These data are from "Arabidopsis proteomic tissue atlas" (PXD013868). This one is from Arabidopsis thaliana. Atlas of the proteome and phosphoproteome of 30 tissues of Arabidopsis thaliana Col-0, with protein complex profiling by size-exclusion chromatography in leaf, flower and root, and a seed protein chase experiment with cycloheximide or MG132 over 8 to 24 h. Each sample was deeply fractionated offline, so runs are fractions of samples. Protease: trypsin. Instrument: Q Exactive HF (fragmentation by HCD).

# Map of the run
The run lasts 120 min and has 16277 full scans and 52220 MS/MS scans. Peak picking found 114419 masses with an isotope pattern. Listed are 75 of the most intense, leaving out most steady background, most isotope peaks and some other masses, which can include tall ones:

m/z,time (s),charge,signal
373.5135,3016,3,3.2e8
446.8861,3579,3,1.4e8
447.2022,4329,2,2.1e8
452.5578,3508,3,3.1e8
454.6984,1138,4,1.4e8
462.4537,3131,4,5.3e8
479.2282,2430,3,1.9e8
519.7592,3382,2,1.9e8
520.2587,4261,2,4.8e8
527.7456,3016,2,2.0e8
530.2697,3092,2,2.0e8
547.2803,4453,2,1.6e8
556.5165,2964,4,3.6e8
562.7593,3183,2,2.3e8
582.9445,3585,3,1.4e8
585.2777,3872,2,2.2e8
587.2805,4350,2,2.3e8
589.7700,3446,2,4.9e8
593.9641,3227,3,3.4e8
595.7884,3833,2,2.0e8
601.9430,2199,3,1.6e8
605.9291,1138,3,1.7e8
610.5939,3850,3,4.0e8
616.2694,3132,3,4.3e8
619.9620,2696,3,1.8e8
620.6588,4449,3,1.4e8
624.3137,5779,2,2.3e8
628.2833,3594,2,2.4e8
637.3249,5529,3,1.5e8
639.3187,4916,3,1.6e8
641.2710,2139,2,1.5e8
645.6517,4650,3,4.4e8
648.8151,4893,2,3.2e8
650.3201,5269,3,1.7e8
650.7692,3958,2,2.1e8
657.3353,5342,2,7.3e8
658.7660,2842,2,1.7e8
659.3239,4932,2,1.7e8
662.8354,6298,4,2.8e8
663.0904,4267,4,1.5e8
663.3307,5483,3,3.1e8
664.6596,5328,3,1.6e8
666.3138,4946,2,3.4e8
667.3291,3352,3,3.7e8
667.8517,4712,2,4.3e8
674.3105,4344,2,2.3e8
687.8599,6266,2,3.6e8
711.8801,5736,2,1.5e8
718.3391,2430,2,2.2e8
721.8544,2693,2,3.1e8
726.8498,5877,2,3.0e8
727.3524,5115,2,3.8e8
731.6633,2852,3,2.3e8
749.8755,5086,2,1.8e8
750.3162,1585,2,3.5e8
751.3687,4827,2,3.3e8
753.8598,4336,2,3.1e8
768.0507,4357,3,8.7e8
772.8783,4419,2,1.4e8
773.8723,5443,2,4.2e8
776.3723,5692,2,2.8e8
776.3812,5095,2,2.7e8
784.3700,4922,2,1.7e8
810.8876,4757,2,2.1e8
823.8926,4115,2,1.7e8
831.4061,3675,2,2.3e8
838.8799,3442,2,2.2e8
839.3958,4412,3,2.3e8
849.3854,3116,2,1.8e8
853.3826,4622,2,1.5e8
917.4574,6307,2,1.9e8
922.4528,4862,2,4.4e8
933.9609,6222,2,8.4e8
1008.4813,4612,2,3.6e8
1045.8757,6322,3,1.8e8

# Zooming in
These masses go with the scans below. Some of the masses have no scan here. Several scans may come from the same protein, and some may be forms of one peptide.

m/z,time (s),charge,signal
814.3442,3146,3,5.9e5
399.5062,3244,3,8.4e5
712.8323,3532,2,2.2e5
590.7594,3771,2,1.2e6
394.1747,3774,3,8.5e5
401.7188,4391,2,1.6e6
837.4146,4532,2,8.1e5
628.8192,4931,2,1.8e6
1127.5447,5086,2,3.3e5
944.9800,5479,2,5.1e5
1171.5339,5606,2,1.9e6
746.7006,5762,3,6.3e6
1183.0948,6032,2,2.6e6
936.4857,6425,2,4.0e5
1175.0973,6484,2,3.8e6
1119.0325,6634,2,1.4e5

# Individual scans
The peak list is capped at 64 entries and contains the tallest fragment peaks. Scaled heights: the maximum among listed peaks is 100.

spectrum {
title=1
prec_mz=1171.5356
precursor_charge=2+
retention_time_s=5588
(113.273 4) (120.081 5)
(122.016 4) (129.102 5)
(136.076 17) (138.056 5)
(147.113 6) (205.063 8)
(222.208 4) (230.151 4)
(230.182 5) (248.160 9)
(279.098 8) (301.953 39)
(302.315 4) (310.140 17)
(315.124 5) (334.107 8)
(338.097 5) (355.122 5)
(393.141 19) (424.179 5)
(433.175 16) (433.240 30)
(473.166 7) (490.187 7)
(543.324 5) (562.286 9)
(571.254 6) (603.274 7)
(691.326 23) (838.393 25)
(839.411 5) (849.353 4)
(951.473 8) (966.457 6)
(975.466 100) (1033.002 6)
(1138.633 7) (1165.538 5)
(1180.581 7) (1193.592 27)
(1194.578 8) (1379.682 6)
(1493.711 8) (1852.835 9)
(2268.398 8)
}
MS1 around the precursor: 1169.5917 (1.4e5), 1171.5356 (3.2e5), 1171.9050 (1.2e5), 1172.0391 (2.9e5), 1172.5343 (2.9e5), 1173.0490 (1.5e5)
Shortlist:
1. YDNPPDFNSVNQLFEEGQTK (almost certain)
Matched peaks:
120.081,immonium F
129.102,y(1)-H2O+
136.076,immonium Y
147.113,y(1)+
230.151,y(2)-H2O+
248.160,y(2)+
279.098,b(2)+
310.140,int(PPD)
393.141,b(3)+
433.240,y(4)+
473.166,b(4)-NH3+
562.286,y(5)+
571.254,int(PPDFN)
691.326,y(6)+
838.393,y(7)+
951.473,y(8)+
966.457,y(17)-H2O++
975.466,y(17)++
1193.592,y(10)+
1379.682,y(12)+
1493.711,y(13)+

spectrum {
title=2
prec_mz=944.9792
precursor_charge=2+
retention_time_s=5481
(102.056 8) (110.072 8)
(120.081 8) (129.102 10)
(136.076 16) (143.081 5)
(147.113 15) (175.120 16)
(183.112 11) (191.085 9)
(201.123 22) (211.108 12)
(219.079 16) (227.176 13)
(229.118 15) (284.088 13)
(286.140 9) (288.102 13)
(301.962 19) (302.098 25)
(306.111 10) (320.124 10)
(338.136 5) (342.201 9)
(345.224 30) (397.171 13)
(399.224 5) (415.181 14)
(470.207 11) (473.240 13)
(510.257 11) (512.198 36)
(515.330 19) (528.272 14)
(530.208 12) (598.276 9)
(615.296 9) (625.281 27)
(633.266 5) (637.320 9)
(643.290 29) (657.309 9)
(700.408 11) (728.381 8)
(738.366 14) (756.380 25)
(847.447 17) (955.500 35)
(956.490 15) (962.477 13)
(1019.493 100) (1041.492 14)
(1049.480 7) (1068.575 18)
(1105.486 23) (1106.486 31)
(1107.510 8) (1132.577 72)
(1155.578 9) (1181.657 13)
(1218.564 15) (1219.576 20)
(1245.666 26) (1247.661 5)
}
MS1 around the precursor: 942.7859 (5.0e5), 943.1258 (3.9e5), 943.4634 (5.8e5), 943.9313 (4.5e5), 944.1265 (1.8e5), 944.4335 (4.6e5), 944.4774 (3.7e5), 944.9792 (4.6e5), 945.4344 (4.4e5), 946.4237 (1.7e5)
Shortlist:
1. EVEGDLLLGDM[+15.9949]GQGLGLR at M+1 (almost certain)
Matched peaks:
102.056,a(1)+
175.120,y(1)+
201.123,a(2)+
211.108,b(2)-H2O+
227.176,int(LL)
229.118,b(2)+
284.088,int(EGD-H2O)
286.140,int(VEG)
302.098,int(EGD)
342.201,int(DLL)
345.224,y(3)+
397.171,b(4)-H2O+
399.224,int(GDLL)
415.181,b(4)+
510.257,y(10)++
512.198,b(5)-H2O+
515.330,y(5)+
530.208,b(5)+
615.296,a(6)+
625.281,b(6)-H2O+
643.290,b(6)+
700.408,y(7)+
728.381,y(14)-H2O++
738.366,b(7)-H2O+
756.380,b(7)+
847.447,y(8)+
955.500,y(10)-CH4SO+
962.477,y(9)+
1019.493,y(10)+
1068.575,y(11)-CH4SO+
1132.577,y(11)+
1181.657,y(12)-CH4SO+
1245.666,y(12)+

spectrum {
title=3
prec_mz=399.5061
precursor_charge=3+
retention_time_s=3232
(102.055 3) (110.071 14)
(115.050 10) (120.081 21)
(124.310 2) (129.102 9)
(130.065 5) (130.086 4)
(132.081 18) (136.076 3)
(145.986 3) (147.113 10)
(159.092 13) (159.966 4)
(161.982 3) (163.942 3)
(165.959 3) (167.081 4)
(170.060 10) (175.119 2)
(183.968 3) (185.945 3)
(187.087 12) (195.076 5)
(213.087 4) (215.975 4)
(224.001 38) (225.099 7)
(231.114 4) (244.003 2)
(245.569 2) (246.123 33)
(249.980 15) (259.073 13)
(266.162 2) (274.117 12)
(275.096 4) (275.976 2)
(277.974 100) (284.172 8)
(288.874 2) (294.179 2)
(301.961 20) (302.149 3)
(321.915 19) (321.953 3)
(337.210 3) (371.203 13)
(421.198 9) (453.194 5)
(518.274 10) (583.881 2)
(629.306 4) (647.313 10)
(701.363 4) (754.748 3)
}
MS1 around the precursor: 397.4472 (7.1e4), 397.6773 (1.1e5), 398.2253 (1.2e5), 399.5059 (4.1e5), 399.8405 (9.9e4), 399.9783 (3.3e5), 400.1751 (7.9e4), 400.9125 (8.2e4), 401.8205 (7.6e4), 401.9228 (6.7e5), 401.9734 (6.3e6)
Shortlist:
1. SWEM[+15.9949]EFSHK (almost certain)
Matched peaks:
102.055,immonium E
110.071,immonium H
120.081,immonium F
129.102,y(1)-H2O+
130.086,y(1)-NH3+
147.113,y(1)+
159.092,immonium W
246.123,a(2)+
266.162,y(2)-H2O+
274.117,b(2)+
284.172,y(2)+
371.203,y(3)+
453.194,y(7)-H2O++
518.274,y(4)+
629.306,y(5)-H2O+
647.313,y(5)+

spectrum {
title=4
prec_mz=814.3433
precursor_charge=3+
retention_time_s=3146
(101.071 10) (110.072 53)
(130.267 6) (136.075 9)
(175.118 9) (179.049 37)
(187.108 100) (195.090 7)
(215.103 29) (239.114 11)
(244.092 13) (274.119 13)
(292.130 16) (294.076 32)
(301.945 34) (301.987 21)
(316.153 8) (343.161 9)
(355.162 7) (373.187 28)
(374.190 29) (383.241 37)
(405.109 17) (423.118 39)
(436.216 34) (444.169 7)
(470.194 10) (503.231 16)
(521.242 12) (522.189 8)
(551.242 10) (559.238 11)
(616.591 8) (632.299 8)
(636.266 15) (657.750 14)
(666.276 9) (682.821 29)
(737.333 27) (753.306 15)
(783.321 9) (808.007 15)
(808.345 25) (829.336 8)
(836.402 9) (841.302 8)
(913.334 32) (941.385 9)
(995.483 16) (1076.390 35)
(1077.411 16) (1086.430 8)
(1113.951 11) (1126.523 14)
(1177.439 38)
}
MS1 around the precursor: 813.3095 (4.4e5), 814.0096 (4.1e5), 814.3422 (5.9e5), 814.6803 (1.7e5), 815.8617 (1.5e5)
Shortlist:
1. DVQDTHSLVMHTYC[+57.0215]SDDSSSR at M+1 (almost certain)
Matched peaks:
101.071,immonium Q
110.072,immonium H
136.075,immonium Y
175.118,y(1)+
187.108,a(2)+
215.103,b(2)+
239.114,int(TH)
244.092,int(QD)
343.161,b(3)+
436.216,y(4)+
551.242,y(5)+
559.238,b(5)+
632.299,b(11)++
657.750,y(11)++
666.276,y(6)+
682.821,b(12)++
753.306,y(7)+
783.321,b(7)+
808.007,precursor-H2O+++
808.345,precursor-NH3+++
829.336,y(14)++
913.334,y(8)+
941.385,y(16)++
995.483,b(9)+
1076.390,y(9)+
1126.523,b(10)+
1177.439,y(10)+

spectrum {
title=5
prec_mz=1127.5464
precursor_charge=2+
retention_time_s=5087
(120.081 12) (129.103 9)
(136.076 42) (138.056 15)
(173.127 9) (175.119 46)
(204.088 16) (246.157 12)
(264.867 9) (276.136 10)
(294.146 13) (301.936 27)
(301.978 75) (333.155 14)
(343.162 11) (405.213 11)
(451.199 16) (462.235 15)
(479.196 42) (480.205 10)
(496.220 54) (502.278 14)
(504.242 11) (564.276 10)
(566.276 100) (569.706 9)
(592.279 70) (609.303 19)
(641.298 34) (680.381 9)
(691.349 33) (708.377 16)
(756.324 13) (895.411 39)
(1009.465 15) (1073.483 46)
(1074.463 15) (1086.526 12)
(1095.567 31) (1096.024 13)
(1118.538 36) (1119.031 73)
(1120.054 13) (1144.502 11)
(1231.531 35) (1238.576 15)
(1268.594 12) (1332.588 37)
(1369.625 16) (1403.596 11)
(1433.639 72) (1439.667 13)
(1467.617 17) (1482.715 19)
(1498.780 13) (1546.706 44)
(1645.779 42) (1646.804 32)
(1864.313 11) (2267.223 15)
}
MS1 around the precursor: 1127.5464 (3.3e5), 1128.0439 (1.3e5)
Shortlist:
1. QFGYIVLTTSAGIM[+15.9949]DHEEAR (almost certain)
Matched peaks:
120.081,immonium F
136.076,immonium Y
175.119,y(1)+
246.157,y(2)+
276.136,b(2)+
333.155,b(3)+
479.196,b(4)-NH3+
496.220,b(4)+
504.242,y(4)+
592.279,b(5)-NH3+
609.303,b(5)+
641.298,y(5)+
680.381,a(6)+
691.349,b(6)-NH3+
708.377,b(6)+
756.324,y(6)+
1009.465,y(9)-CH4SO+
1073.483,y(9)+
1118.538,precursor-H2O++
1119.031,precursor-NH3++
1144.502,y(10)+
1231.531,y(11)+
1268.594,y(12)-CH4SO+
1332.588,y(12)+
1433.639,y(13)+
1482.715,y(14)-CH4SO+
1498.780,b(14)+
1546.706,y(14)+
1645.779,y(15)+

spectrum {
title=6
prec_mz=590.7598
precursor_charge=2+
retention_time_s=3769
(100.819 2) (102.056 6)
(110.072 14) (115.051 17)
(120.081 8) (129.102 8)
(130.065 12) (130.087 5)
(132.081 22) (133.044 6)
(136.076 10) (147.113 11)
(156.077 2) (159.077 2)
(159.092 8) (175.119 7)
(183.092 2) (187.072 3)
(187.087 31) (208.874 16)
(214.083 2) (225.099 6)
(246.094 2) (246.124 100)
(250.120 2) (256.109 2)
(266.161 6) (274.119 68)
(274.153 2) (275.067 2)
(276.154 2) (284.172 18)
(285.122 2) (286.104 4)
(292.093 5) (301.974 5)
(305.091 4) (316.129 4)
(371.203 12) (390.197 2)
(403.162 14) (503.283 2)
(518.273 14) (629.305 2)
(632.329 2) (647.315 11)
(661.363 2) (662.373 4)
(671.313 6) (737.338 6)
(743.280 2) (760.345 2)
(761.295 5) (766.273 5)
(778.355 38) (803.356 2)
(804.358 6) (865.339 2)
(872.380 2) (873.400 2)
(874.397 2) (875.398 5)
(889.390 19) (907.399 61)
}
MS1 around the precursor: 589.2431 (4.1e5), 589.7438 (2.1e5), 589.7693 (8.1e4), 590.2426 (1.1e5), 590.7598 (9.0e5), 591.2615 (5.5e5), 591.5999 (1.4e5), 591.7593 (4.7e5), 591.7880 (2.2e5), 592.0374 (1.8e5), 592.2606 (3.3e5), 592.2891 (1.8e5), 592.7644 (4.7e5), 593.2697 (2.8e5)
Relative to scan 3, this peptide measures about 15.99 Da lighter. The peaks in common include that scan's b(2)+, y(1)+, y(2)+, y(3)+, y(4)+ and y(5)+.
Shortlist:
1. SWEMEFSHK (almost certain)
Matched peaks:
102.056,immonium E
110.072,immonium H
120.081,immonium F
129.102,y(1)-H2O+
130.087,y(1)-NH3+
147.113,y(1)+
159.092,immonium W
225.099,int(SH)
246.124,a(2)+
256.109,b(2)-H2O+
266.161,y(2)-H2O+
274.119,b(2)+
284.172,y(2)+
316.129,int(WE)
371.203,y(3)+
403.162,b(3)+
518.273,y(4)+
629.305,y(5)-H2O+
647.315,y(5)+
760.345,y(6)-H2O+
778.355,y(6)+
889.390,y(7)-H2O+
907.399,y(7)+

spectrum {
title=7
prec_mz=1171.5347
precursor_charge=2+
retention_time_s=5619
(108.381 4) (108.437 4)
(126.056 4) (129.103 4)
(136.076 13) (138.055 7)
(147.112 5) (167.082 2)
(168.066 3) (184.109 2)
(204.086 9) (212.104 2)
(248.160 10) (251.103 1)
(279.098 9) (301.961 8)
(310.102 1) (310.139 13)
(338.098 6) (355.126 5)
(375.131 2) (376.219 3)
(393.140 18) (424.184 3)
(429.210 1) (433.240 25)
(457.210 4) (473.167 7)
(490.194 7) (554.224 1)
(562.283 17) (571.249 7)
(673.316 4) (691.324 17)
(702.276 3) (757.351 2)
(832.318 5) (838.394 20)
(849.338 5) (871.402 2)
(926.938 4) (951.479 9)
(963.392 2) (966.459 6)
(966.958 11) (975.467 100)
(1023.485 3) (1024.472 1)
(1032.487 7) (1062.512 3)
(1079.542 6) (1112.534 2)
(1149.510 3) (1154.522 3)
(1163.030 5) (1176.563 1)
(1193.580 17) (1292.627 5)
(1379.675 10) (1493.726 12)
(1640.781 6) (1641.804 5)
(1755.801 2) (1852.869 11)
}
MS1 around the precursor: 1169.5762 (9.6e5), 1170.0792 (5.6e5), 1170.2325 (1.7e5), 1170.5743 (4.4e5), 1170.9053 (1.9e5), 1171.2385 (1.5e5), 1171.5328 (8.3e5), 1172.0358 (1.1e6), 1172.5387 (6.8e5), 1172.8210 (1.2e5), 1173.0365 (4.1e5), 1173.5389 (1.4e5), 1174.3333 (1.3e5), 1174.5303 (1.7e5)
The same precursor as scan 1. The peaks in common include scan 1's y(5)+, y(6)+, y(7)+, y(8)+, y(10)+, y(12)+, y(13)+ and y(17)++.
Shortlist:
1. YDNPPDFNSVNQLFEEGQTK (almost certain)
Matched peaks:
129.103,y(1)-H2O+
136.076,immonium Y
147.112,y(1)+
184.109,int(NP-CO)
212.104,int(NP)
248.160,y(2)+
251.103,a(2)+
279.098,b(2)+
310.139,int(PPD)
375.131,b(3)-H2O+
376.219,y(3)+
393.140,b(3)+
424.184,int(DNPP)
429.210,int(SVNQ)
433.240,y(4)+
457.210,int(PPDF)
473.167,b(4)-NH3+
490.194,b(4)+
562.283,y(5)+
571.249,int(PPDFN)
673.316,y(6)-H2O+
691.324,y(6)+
702.276,b(6)+
832.318,b(7)-NH3+
838.394,y(7)+
849.338,b(7)+
926.938,y(16)++
951.479,y(8)+
963.392,b(8)+
966.459,y(17)-H2O++
966.958,y(17)-NH3++
975.467,y(17)++
1023.485,y(18)-H2O++
1032.487,y(18)++
1062.512,y(9)-NH3+
1079.542,y(9)+
1163.030,precursor-NH3++
1176.563,y(10)-NH3+
1193.580,y(10)+
1379.675,y(12)+
1493.726,y(13)+
1640.781,y(14)+
1755.801,y(15)+
1852.869,y(16)+

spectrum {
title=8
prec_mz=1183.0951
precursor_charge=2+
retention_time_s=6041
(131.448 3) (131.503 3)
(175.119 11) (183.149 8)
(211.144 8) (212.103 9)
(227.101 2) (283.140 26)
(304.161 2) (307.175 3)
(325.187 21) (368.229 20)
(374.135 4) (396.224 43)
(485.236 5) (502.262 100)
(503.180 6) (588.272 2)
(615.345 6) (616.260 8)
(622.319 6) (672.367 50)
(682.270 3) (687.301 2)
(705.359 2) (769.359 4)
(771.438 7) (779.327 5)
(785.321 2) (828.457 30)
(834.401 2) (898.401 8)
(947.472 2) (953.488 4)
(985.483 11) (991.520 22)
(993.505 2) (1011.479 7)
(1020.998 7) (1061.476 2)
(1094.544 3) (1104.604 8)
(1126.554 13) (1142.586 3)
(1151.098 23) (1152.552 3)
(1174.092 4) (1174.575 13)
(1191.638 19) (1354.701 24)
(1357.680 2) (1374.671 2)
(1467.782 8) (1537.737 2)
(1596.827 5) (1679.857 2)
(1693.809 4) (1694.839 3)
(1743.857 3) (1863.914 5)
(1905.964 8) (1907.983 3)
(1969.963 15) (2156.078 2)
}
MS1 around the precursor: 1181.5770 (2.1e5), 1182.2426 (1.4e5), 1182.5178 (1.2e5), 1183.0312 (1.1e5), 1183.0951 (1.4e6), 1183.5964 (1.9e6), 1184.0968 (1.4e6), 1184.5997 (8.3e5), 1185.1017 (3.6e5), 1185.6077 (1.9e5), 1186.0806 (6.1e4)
Shortlist:
1. LPNAPEM[+15.9949]EIYSLYGVGIPTER (almost certain)
Matched peaks:
175.119,y(1)+
183.149,a(2)+
211.144,b(2)+
212.103,int(PN)
227.101,int(PE)
283.140,int(PNA)
304.161,y(2)+
307.175,b(3)-H2O+
325.187,b(3)+
368.229,a(4)+
396.224,b(4)+
485.236,y(4)-NH3+
502.262,y(4)+
503.180,int(PEM[+15.9949]E)
615.345,y(5)+
622.319,b(6)+
672.367,y(6)+
705.359,b(7)-CH4SO+
769.359,b(7)+
771.438,y(7)+
779.327,int(PEM[+15.9949]EIY)
828.457,y(8)+
834.401,b(8)-CH4SO+
898.401,b(8)+
953.488,y(17)-CH4SO++
985.483,y(17)++
991.520,y(9)+
1011.479,b(9)+
1020.998,y(18)++
1094.544,y(20)-CH4SO++
1104.604,y(10)+
1126.554,y(20)++
1151.098,precursor-CH4SO++
1174.092,precursor-H2O++
1174.575,precursor-NH3++
1191.638,y(11)+
1354.701,y(12)+
1374.671,b(12)+
1467.782,y(13)+
1537.737,b(13)+
1596.827,y(14)+
1679.857,y(15)-CH4SO+
1693.809,b(15)+
1743.857,y(15)+
1863.914,b(17)+
1905.964,y(17)-CH4SO+
1969.963,y(17)+

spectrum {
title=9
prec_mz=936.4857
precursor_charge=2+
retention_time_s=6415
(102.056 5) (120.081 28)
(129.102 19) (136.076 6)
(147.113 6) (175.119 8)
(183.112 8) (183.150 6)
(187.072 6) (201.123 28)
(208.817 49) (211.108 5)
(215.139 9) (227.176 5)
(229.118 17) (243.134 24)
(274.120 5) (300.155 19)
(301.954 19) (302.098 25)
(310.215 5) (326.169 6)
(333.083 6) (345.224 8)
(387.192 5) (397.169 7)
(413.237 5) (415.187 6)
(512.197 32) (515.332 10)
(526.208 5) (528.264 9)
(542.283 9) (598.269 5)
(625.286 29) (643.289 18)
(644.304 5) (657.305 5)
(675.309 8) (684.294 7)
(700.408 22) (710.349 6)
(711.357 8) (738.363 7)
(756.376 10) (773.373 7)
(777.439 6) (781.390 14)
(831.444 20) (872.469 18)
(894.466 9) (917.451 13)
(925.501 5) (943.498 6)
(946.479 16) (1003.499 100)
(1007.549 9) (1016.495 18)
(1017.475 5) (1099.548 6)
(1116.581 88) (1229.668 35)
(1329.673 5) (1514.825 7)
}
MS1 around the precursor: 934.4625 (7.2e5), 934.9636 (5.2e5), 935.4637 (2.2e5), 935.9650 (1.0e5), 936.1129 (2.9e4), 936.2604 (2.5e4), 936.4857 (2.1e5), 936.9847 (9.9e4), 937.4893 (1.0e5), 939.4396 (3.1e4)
Shortlist:
1. EVEGDLLLGDMGQGLGLR (highly likely)
Matched peaks:
102.056,a(1)+
175.119,y(1)+
187.072,int(EG)
201.123,a(2)+
211.108,b(2)-H2O+
227.176,int(LL)
229.118,b(2)+
302.098,int(EGD)
345.224,y(3)+
397.169,b(4)-H2O+
415.187,b(4)+
512.197,b(5)-H2O+
515.332,y(5)+
625.286,b(6)-H2O+
643.289,b(6)+
700.408,y(7)+
738.363,b(7)-H2O+
756.376,b(7)+
831.444,y(8)+
946.479,y(9)+
1003.499,y(10)+
1099.548,y(11)-NH3+
1116.581,y(11)+
1229.668,y(12)+

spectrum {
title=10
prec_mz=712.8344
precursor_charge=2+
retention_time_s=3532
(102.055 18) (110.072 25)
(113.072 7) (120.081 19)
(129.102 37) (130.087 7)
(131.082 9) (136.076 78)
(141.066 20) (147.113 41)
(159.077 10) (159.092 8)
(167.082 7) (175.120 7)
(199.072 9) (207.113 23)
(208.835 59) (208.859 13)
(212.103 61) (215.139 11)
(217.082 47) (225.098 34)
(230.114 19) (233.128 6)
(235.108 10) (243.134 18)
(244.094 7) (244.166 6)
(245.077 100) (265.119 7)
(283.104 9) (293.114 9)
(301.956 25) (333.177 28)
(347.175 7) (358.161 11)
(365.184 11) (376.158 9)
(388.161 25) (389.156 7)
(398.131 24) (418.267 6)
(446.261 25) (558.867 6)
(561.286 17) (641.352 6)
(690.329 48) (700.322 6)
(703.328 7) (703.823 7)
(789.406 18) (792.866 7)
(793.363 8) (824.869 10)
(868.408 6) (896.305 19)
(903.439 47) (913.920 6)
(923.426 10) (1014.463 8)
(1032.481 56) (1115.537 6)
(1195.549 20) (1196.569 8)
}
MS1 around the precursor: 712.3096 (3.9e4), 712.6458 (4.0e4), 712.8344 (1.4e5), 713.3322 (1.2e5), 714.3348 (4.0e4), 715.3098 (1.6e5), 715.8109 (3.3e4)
Shortlist:
1. GTAYENVEDLGEK (almost certain)
Matched peaks:
102.055,immonium E
129.102,y(1)-H2O+
130.087,y(1)-NH3+
131.082,a(2)+
136.076,immonium Y
141.066,b(2)-H2O+
147.113,y(1)+
159.077,b(2)+
207.113,int(AY-CO)
212.103,b(3)-H2O+
217.082,int(ED-CO)
230.114,b(3)+
235.108,int(AY)
244.094,int(EN)
245.077,int(ED)
265.119,int(YE-CO)
293.114,int(YE)
333.177,y(3)+
358.161,int(EDL)
446.261,y(4)+
561.286,y(5)+
690.329,y(6)+
703.823,precursor-H2O++
789.406,y(7)+
903.439,y(8)+
1014.463,y(9)-H2O+
1032.481,y(9)+
1195.549,y(10)+

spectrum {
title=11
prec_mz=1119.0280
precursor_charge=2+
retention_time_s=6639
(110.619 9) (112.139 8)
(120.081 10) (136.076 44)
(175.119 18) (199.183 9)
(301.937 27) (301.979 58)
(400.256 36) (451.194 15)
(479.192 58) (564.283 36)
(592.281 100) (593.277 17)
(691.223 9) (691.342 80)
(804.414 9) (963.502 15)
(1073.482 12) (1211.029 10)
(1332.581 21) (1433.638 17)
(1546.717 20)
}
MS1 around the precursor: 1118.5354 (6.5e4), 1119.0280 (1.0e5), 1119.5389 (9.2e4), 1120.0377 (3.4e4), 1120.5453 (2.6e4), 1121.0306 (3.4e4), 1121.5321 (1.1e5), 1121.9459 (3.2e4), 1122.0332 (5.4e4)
Compared with scan 5, this peptide measures about 17.04 Da lighter. Recurring here: scan 5's y(1)+, y(9)+, y(12)+, y(13)+ and y(14)+. Moved by the same mass: scan 5's b(4)+ to 479.192, b(5)+ to 592.281, b(6)+ to 691.342.
Shortlist:
1. [-17.0265]-QFGYIVLTTSAGIM[+15.9949]DHEEAR (highly likely)
Matched peaks:
120.081,immonium F
136.076,immonium Y
175.119,y(1)+
451.194,a(4)+
479.192,b(4)+
564.283,a(5)+
592.281,b(5)+
691.342,b(6)+
804.414,b(7)+
1073.482,y(9)+
1332.581,y(12)+
1433.638,y(13)+
1546.717,y(14)+

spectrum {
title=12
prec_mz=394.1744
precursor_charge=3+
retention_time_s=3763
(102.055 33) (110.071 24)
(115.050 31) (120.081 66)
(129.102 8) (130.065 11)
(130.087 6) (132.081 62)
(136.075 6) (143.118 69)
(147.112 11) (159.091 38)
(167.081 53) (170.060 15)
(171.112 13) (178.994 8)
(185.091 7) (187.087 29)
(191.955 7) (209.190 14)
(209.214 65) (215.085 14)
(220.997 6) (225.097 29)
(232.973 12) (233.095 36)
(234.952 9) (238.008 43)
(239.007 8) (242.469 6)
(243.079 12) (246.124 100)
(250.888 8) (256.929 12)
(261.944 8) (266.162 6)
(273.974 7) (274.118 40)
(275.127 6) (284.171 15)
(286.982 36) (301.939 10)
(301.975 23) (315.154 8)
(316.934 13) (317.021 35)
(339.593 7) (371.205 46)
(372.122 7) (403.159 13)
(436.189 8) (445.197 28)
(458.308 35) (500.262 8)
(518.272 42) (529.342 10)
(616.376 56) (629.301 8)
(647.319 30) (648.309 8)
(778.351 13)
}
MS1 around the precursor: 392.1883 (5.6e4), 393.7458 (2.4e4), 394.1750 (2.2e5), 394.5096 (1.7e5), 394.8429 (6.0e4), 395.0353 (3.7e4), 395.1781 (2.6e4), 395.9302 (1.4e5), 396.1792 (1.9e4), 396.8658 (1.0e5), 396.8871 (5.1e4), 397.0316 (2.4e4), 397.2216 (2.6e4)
Same neutral mass as scan 6, at another charge and at about the same time. Recurring here: that scan's b(2)+, b(3)+, y(1)+, y(2)+, y(3)+, y(4)+, y(5)+ and y(6)+.
Shortlist:
1. SWEMEFSHK (almost certain)
Matched peaks:
102.055,immonium E
110.071,immonium H
120.081,immonium F
129.102,y(1)-H2O+
130.087,y(1)-NH3+
147.112,y(1)+
159.091,immonium W
246.124,a(2)+
266.162,y(2)-H2O+
274.118,b(2)+
284.171,y(2)+
315.154,y(5)-H2O++
371.205,y(3)+
403.159,b(3)+
445.197,y(7)-H2O++
500.262,y(4)-H2O+
518.272,y(4)+
629.301,y(5)-H2O+
647.319,y(5)+
778.351,y(6)+

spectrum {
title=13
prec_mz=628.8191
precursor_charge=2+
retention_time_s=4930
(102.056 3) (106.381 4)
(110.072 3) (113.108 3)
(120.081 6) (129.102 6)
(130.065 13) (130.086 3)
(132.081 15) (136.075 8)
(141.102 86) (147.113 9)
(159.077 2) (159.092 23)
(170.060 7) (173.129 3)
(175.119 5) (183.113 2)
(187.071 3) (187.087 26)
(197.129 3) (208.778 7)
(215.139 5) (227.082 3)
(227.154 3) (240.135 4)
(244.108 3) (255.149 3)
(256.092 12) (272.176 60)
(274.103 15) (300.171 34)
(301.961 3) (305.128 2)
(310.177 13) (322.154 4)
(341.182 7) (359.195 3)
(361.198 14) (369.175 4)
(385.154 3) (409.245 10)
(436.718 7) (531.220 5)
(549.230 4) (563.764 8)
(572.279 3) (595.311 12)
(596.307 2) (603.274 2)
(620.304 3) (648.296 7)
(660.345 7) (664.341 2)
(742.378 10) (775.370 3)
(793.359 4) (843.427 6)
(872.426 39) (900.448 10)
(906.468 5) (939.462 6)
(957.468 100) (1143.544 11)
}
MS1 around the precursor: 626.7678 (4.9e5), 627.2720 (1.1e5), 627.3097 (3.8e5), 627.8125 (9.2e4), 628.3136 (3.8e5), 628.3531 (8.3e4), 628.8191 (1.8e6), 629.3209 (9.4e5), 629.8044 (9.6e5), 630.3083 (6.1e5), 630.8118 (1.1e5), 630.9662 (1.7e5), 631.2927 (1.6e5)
Shortlist:
1. LWGGTFGEVYK (almost certain)
Matched peaks:
102.056,immonium E
120.081,immonium F
129.102,y(1)-H2O+
130.086,y(1)-NH3+
136.075,immonium Y
147.113,y(1)+
159.077,int(GT)
159.092,immonium W
187.071,int(GE)
244.108,int(WG)
272.176,a(2)+
300.171,b(2)+
310.177,y(2)+
409.245,y(3)+
563.764,y(10)-NH3++
572.279,y(10)++
595.311,y(5)+
620.304,precursor-NH3++
742.378,y(6)+
843.427,y(7)+
900.448,y(8)+
939.462,y(9)-H2O+
957.468,y(9)+
1143.544,y(10)+

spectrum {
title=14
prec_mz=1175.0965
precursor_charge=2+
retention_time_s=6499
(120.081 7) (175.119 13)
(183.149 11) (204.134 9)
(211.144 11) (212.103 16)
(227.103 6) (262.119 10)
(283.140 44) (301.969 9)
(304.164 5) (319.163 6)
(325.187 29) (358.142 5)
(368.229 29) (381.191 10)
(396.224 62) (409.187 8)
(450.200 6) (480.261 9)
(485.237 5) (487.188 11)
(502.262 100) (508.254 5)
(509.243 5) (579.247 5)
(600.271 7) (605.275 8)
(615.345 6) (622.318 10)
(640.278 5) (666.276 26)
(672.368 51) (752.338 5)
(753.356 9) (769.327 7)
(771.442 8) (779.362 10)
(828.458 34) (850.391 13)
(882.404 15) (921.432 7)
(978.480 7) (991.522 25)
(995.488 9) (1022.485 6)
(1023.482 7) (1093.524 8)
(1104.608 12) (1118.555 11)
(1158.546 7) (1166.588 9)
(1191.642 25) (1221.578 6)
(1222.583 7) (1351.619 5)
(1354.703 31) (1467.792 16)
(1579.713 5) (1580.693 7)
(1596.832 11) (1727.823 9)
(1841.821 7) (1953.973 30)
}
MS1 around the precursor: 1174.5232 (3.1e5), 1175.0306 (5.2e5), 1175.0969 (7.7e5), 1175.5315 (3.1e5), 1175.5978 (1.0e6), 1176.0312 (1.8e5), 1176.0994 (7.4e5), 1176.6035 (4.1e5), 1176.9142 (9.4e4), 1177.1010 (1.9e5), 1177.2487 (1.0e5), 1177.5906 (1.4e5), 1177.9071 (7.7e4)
Compared with scan 8, the neutral mass is about 16.00 Da lighter. Shared peaks include scan 8's y(7)+, y(8)+, y(9)+, y(10)+, y(11)+, y(12)+, y(13)+ and y(14)+. Shifted by that mass, divided by the ion's charge: scan 8's b(7)+ to 753.356, b(8)+ to 882.404, b(9)+ to 995.488, y(17)+ to 1953.973, y(20)++ to 1118.555.
Shortlist:
1. LPNAPEMEIYSLYGVGIPTER (almost certain)
Matched peaks:
175.119,y(1)+
183.149,a(2)+
211.144,b(2)+
212.103,int(PN)
227.103,int(PE)
283.140,int(PNA)
304.164,y(2)+
325.187,b(3)+
358.142,int(PEM)
368.229,a(4)+
396.224,b(4)+
485.237,y(4)-NH3+
487.188,int(PEME)
502.262,y(4)+
600.271,int(PEMEI)
615.345,y(5)+
622.318,b(6)+
640.278,int(PNAPEM)
672.368,y(6)+
753.356,b(7)+
771.442,y(7)+
828.458,y(8)+
882.404,b(8)+
991.522,y(9)+
995.488,b(9)+
1104.608,y(10)+
1118.555,y(20)++
1158.546,b(10)+
1166.588,precursor-NH3++
1191.642,y(11)+
1354.703,y(12)+
1467.792,y(13)+
1596.832,y(14)+
1953.973,y(17)+
Probable second peptide in the scan: GFGFVNFNDEGAATAAISEMDGK [z=2] - y(2)+ 204.134, b(3)+ 262.119, y(3)+ 319.163, b(4)+ 409.187, y(4)+ 450.200, b(5)+ 508.254, y(5)+ 579.247, y(6)+ 666.276, y(7)+ 779.362, y(9)+ 921.432, y(10)+ 1022.485, y(11)+ 1093.524, y(13)+ 1221.578

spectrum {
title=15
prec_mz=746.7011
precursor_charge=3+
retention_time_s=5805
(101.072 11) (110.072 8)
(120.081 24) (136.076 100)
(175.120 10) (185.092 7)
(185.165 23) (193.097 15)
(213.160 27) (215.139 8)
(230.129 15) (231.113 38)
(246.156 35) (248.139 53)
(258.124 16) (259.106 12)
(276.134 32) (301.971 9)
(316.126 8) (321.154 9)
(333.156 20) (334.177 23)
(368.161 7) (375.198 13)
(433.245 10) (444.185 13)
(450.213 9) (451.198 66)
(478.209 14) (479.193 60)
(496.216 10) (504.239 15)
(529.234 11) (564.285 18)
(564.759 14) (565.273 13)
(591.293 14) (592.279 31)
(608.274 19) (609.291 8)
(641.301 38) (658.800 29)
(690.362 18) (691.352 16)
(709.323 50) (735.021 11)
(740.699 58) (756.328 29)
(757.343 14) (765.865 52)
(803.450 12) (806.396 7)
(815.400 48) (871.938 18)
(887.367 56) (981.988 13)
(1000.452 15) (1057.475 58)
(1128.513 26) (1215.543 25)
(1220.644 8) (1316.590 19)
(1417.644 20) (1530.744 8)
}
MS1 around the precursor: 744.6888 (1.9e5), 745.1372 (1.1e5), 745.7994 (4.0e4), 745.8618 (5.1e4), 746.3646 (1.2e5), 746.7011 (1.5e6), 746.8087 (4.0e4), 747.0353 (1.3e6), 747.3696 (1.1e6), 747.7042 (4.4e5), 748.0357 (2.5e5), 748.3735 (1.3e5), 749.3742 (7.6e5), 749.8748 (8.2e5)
Against scan 5, this peptide measures about 16.00 Da lighter. Recurring here: that scan's b(2)+, b(3)+, b(4)+, y(1)+, y(2)+, y(4)+, y(5)+ and y(6)+. Shifted by that mass: scan 5's y(9)+ to 1057.475, y(10)+ to 1128.513, y(11)+ to 1215.543, y(12)+ to 1316.590, y(13)+ to 1417.644.
Shortlist:
1. QFGYIVLTTSAGIMDHEEAR (almost certain)
Matched peaks:
101.072,a(1)+
110.072,immonium H
120.081,immonium F
136.076,immonium Y
175.120,y(1)+
185.165,int(IV-CO)
213.160,int(IV)
215.139,int(LT)
246.156,y(2)+
248.139,a(2)+
258.124,b(2)-H2O+
259.106,b(2)-NH3+
276.134,b(2)+
316.126,b(3)-NH3+
321.154,y(5)++
333.156,b(3)+
334.177,int(GYI)
368.161,int(FGY)
375.198,y(3)+
433.245,int(GYIV)
444.185,y(7)++
478.209,b(4)-H2O+
479.193,b(4)-NH3+
496.216,b(4)+
504.239,y(4)+
529.234,y(9)++
564.759,y(10)++
591.293,b(5)-H2O+
592.279,b(5)-NH3+
608.274,y(11)++
641.301,y(5)+
658.800,y(12)++
690.362,b(6)-H2O+
691.352,b(6)-NH3+
709.323,y(13)++
740.699,precursor-H2O+++
756.328,y(6)+
757.343,y(14)-NH3++
765.865,y(14)++
803.450,b(7)-H2O+
806.396,y(15)-H2O++
815.400,y(15)++
871.938,y(16)++
887.367,y(7)+
981.988,y(18)++
1000.452,y(8)+
1057.475,y(9)+
1128.513,y(10)+
1215.543,y(11)+
1220.644,b(12)-H2O+
1316.590,y(12)+
1417.644,y(13)+

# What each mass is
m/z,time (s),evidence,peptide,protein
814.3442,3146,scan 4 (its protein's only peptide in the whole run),DVQDTHSLVMHTYC[+57.0215]SDDSSSR at M+1,XS domain-containing protein (A0A654F9M3) (rests on one peptide)
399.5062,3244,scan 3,SWEM[+15.9949]EFSHK,F9K20.18
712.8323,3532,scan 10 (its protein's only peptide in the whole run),GTAYENVEDLGEK,CuAOgamma2 (rests on one peptide)
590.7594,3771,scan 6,SWEMEFSHK,F9K20.18
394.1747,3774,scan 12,SWEMEFSHK,F9K20.18
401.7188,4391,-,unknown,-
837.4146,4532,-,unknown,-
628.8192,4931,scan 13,LWGGTFGEVYK,PDAT1
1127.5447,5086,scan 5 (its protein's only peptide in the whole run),QFGYIVLTTSAGIM[+15.9949]DHEEAR,RPS15AA (or a close relative) (rests on one peptide)
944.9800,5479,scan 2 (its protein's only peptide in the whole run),EVEGDLLLGDM[+15.9949]GQGLGLR at M+1,RID2 (rests on one peptide)
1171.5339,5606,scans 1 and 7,YDNPPDFNSVNQLFEEGQTK,F9K20.18
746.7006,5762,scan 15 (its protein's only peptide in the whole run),QFGYIVLTTSAGIMDHEEAR,RPS15AA (or a close relative) (rests on one peptide)
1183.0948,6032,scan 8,LPNAPEM[+15.9949]EIYSLYGVGIPTER,PDAT1
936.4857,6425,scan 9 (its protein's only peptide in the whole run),EVEGDLLLGDMGQGLGLR,RID2 (rests on one peptide)
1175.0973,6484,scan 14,LPNAPEMEIYSLYGVGIPTER,PDAT1
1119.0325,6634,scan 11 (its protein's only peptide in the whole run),[-17.0265]-QFGYIVLTTSAGIM[+15.9949]DHEEAR,RPS15AA (or a close relative) (rests on one peptide)

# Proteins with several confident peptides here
- Scans 1, 3, 6, 7 and 12: 2 peptides of F9K20.18 protein (F9K20.18, Q9ZV96). These scans cover residues 62-81 and 98-106 of its 276 residues.
- Scans 8, 13 and 14: 2 peptides of Phospholipid:diacylglycerol acyltransferase 1 (PDAT1, Q9FNA9). These scans cover residues 138-148 and 512-532 of its 671 residues.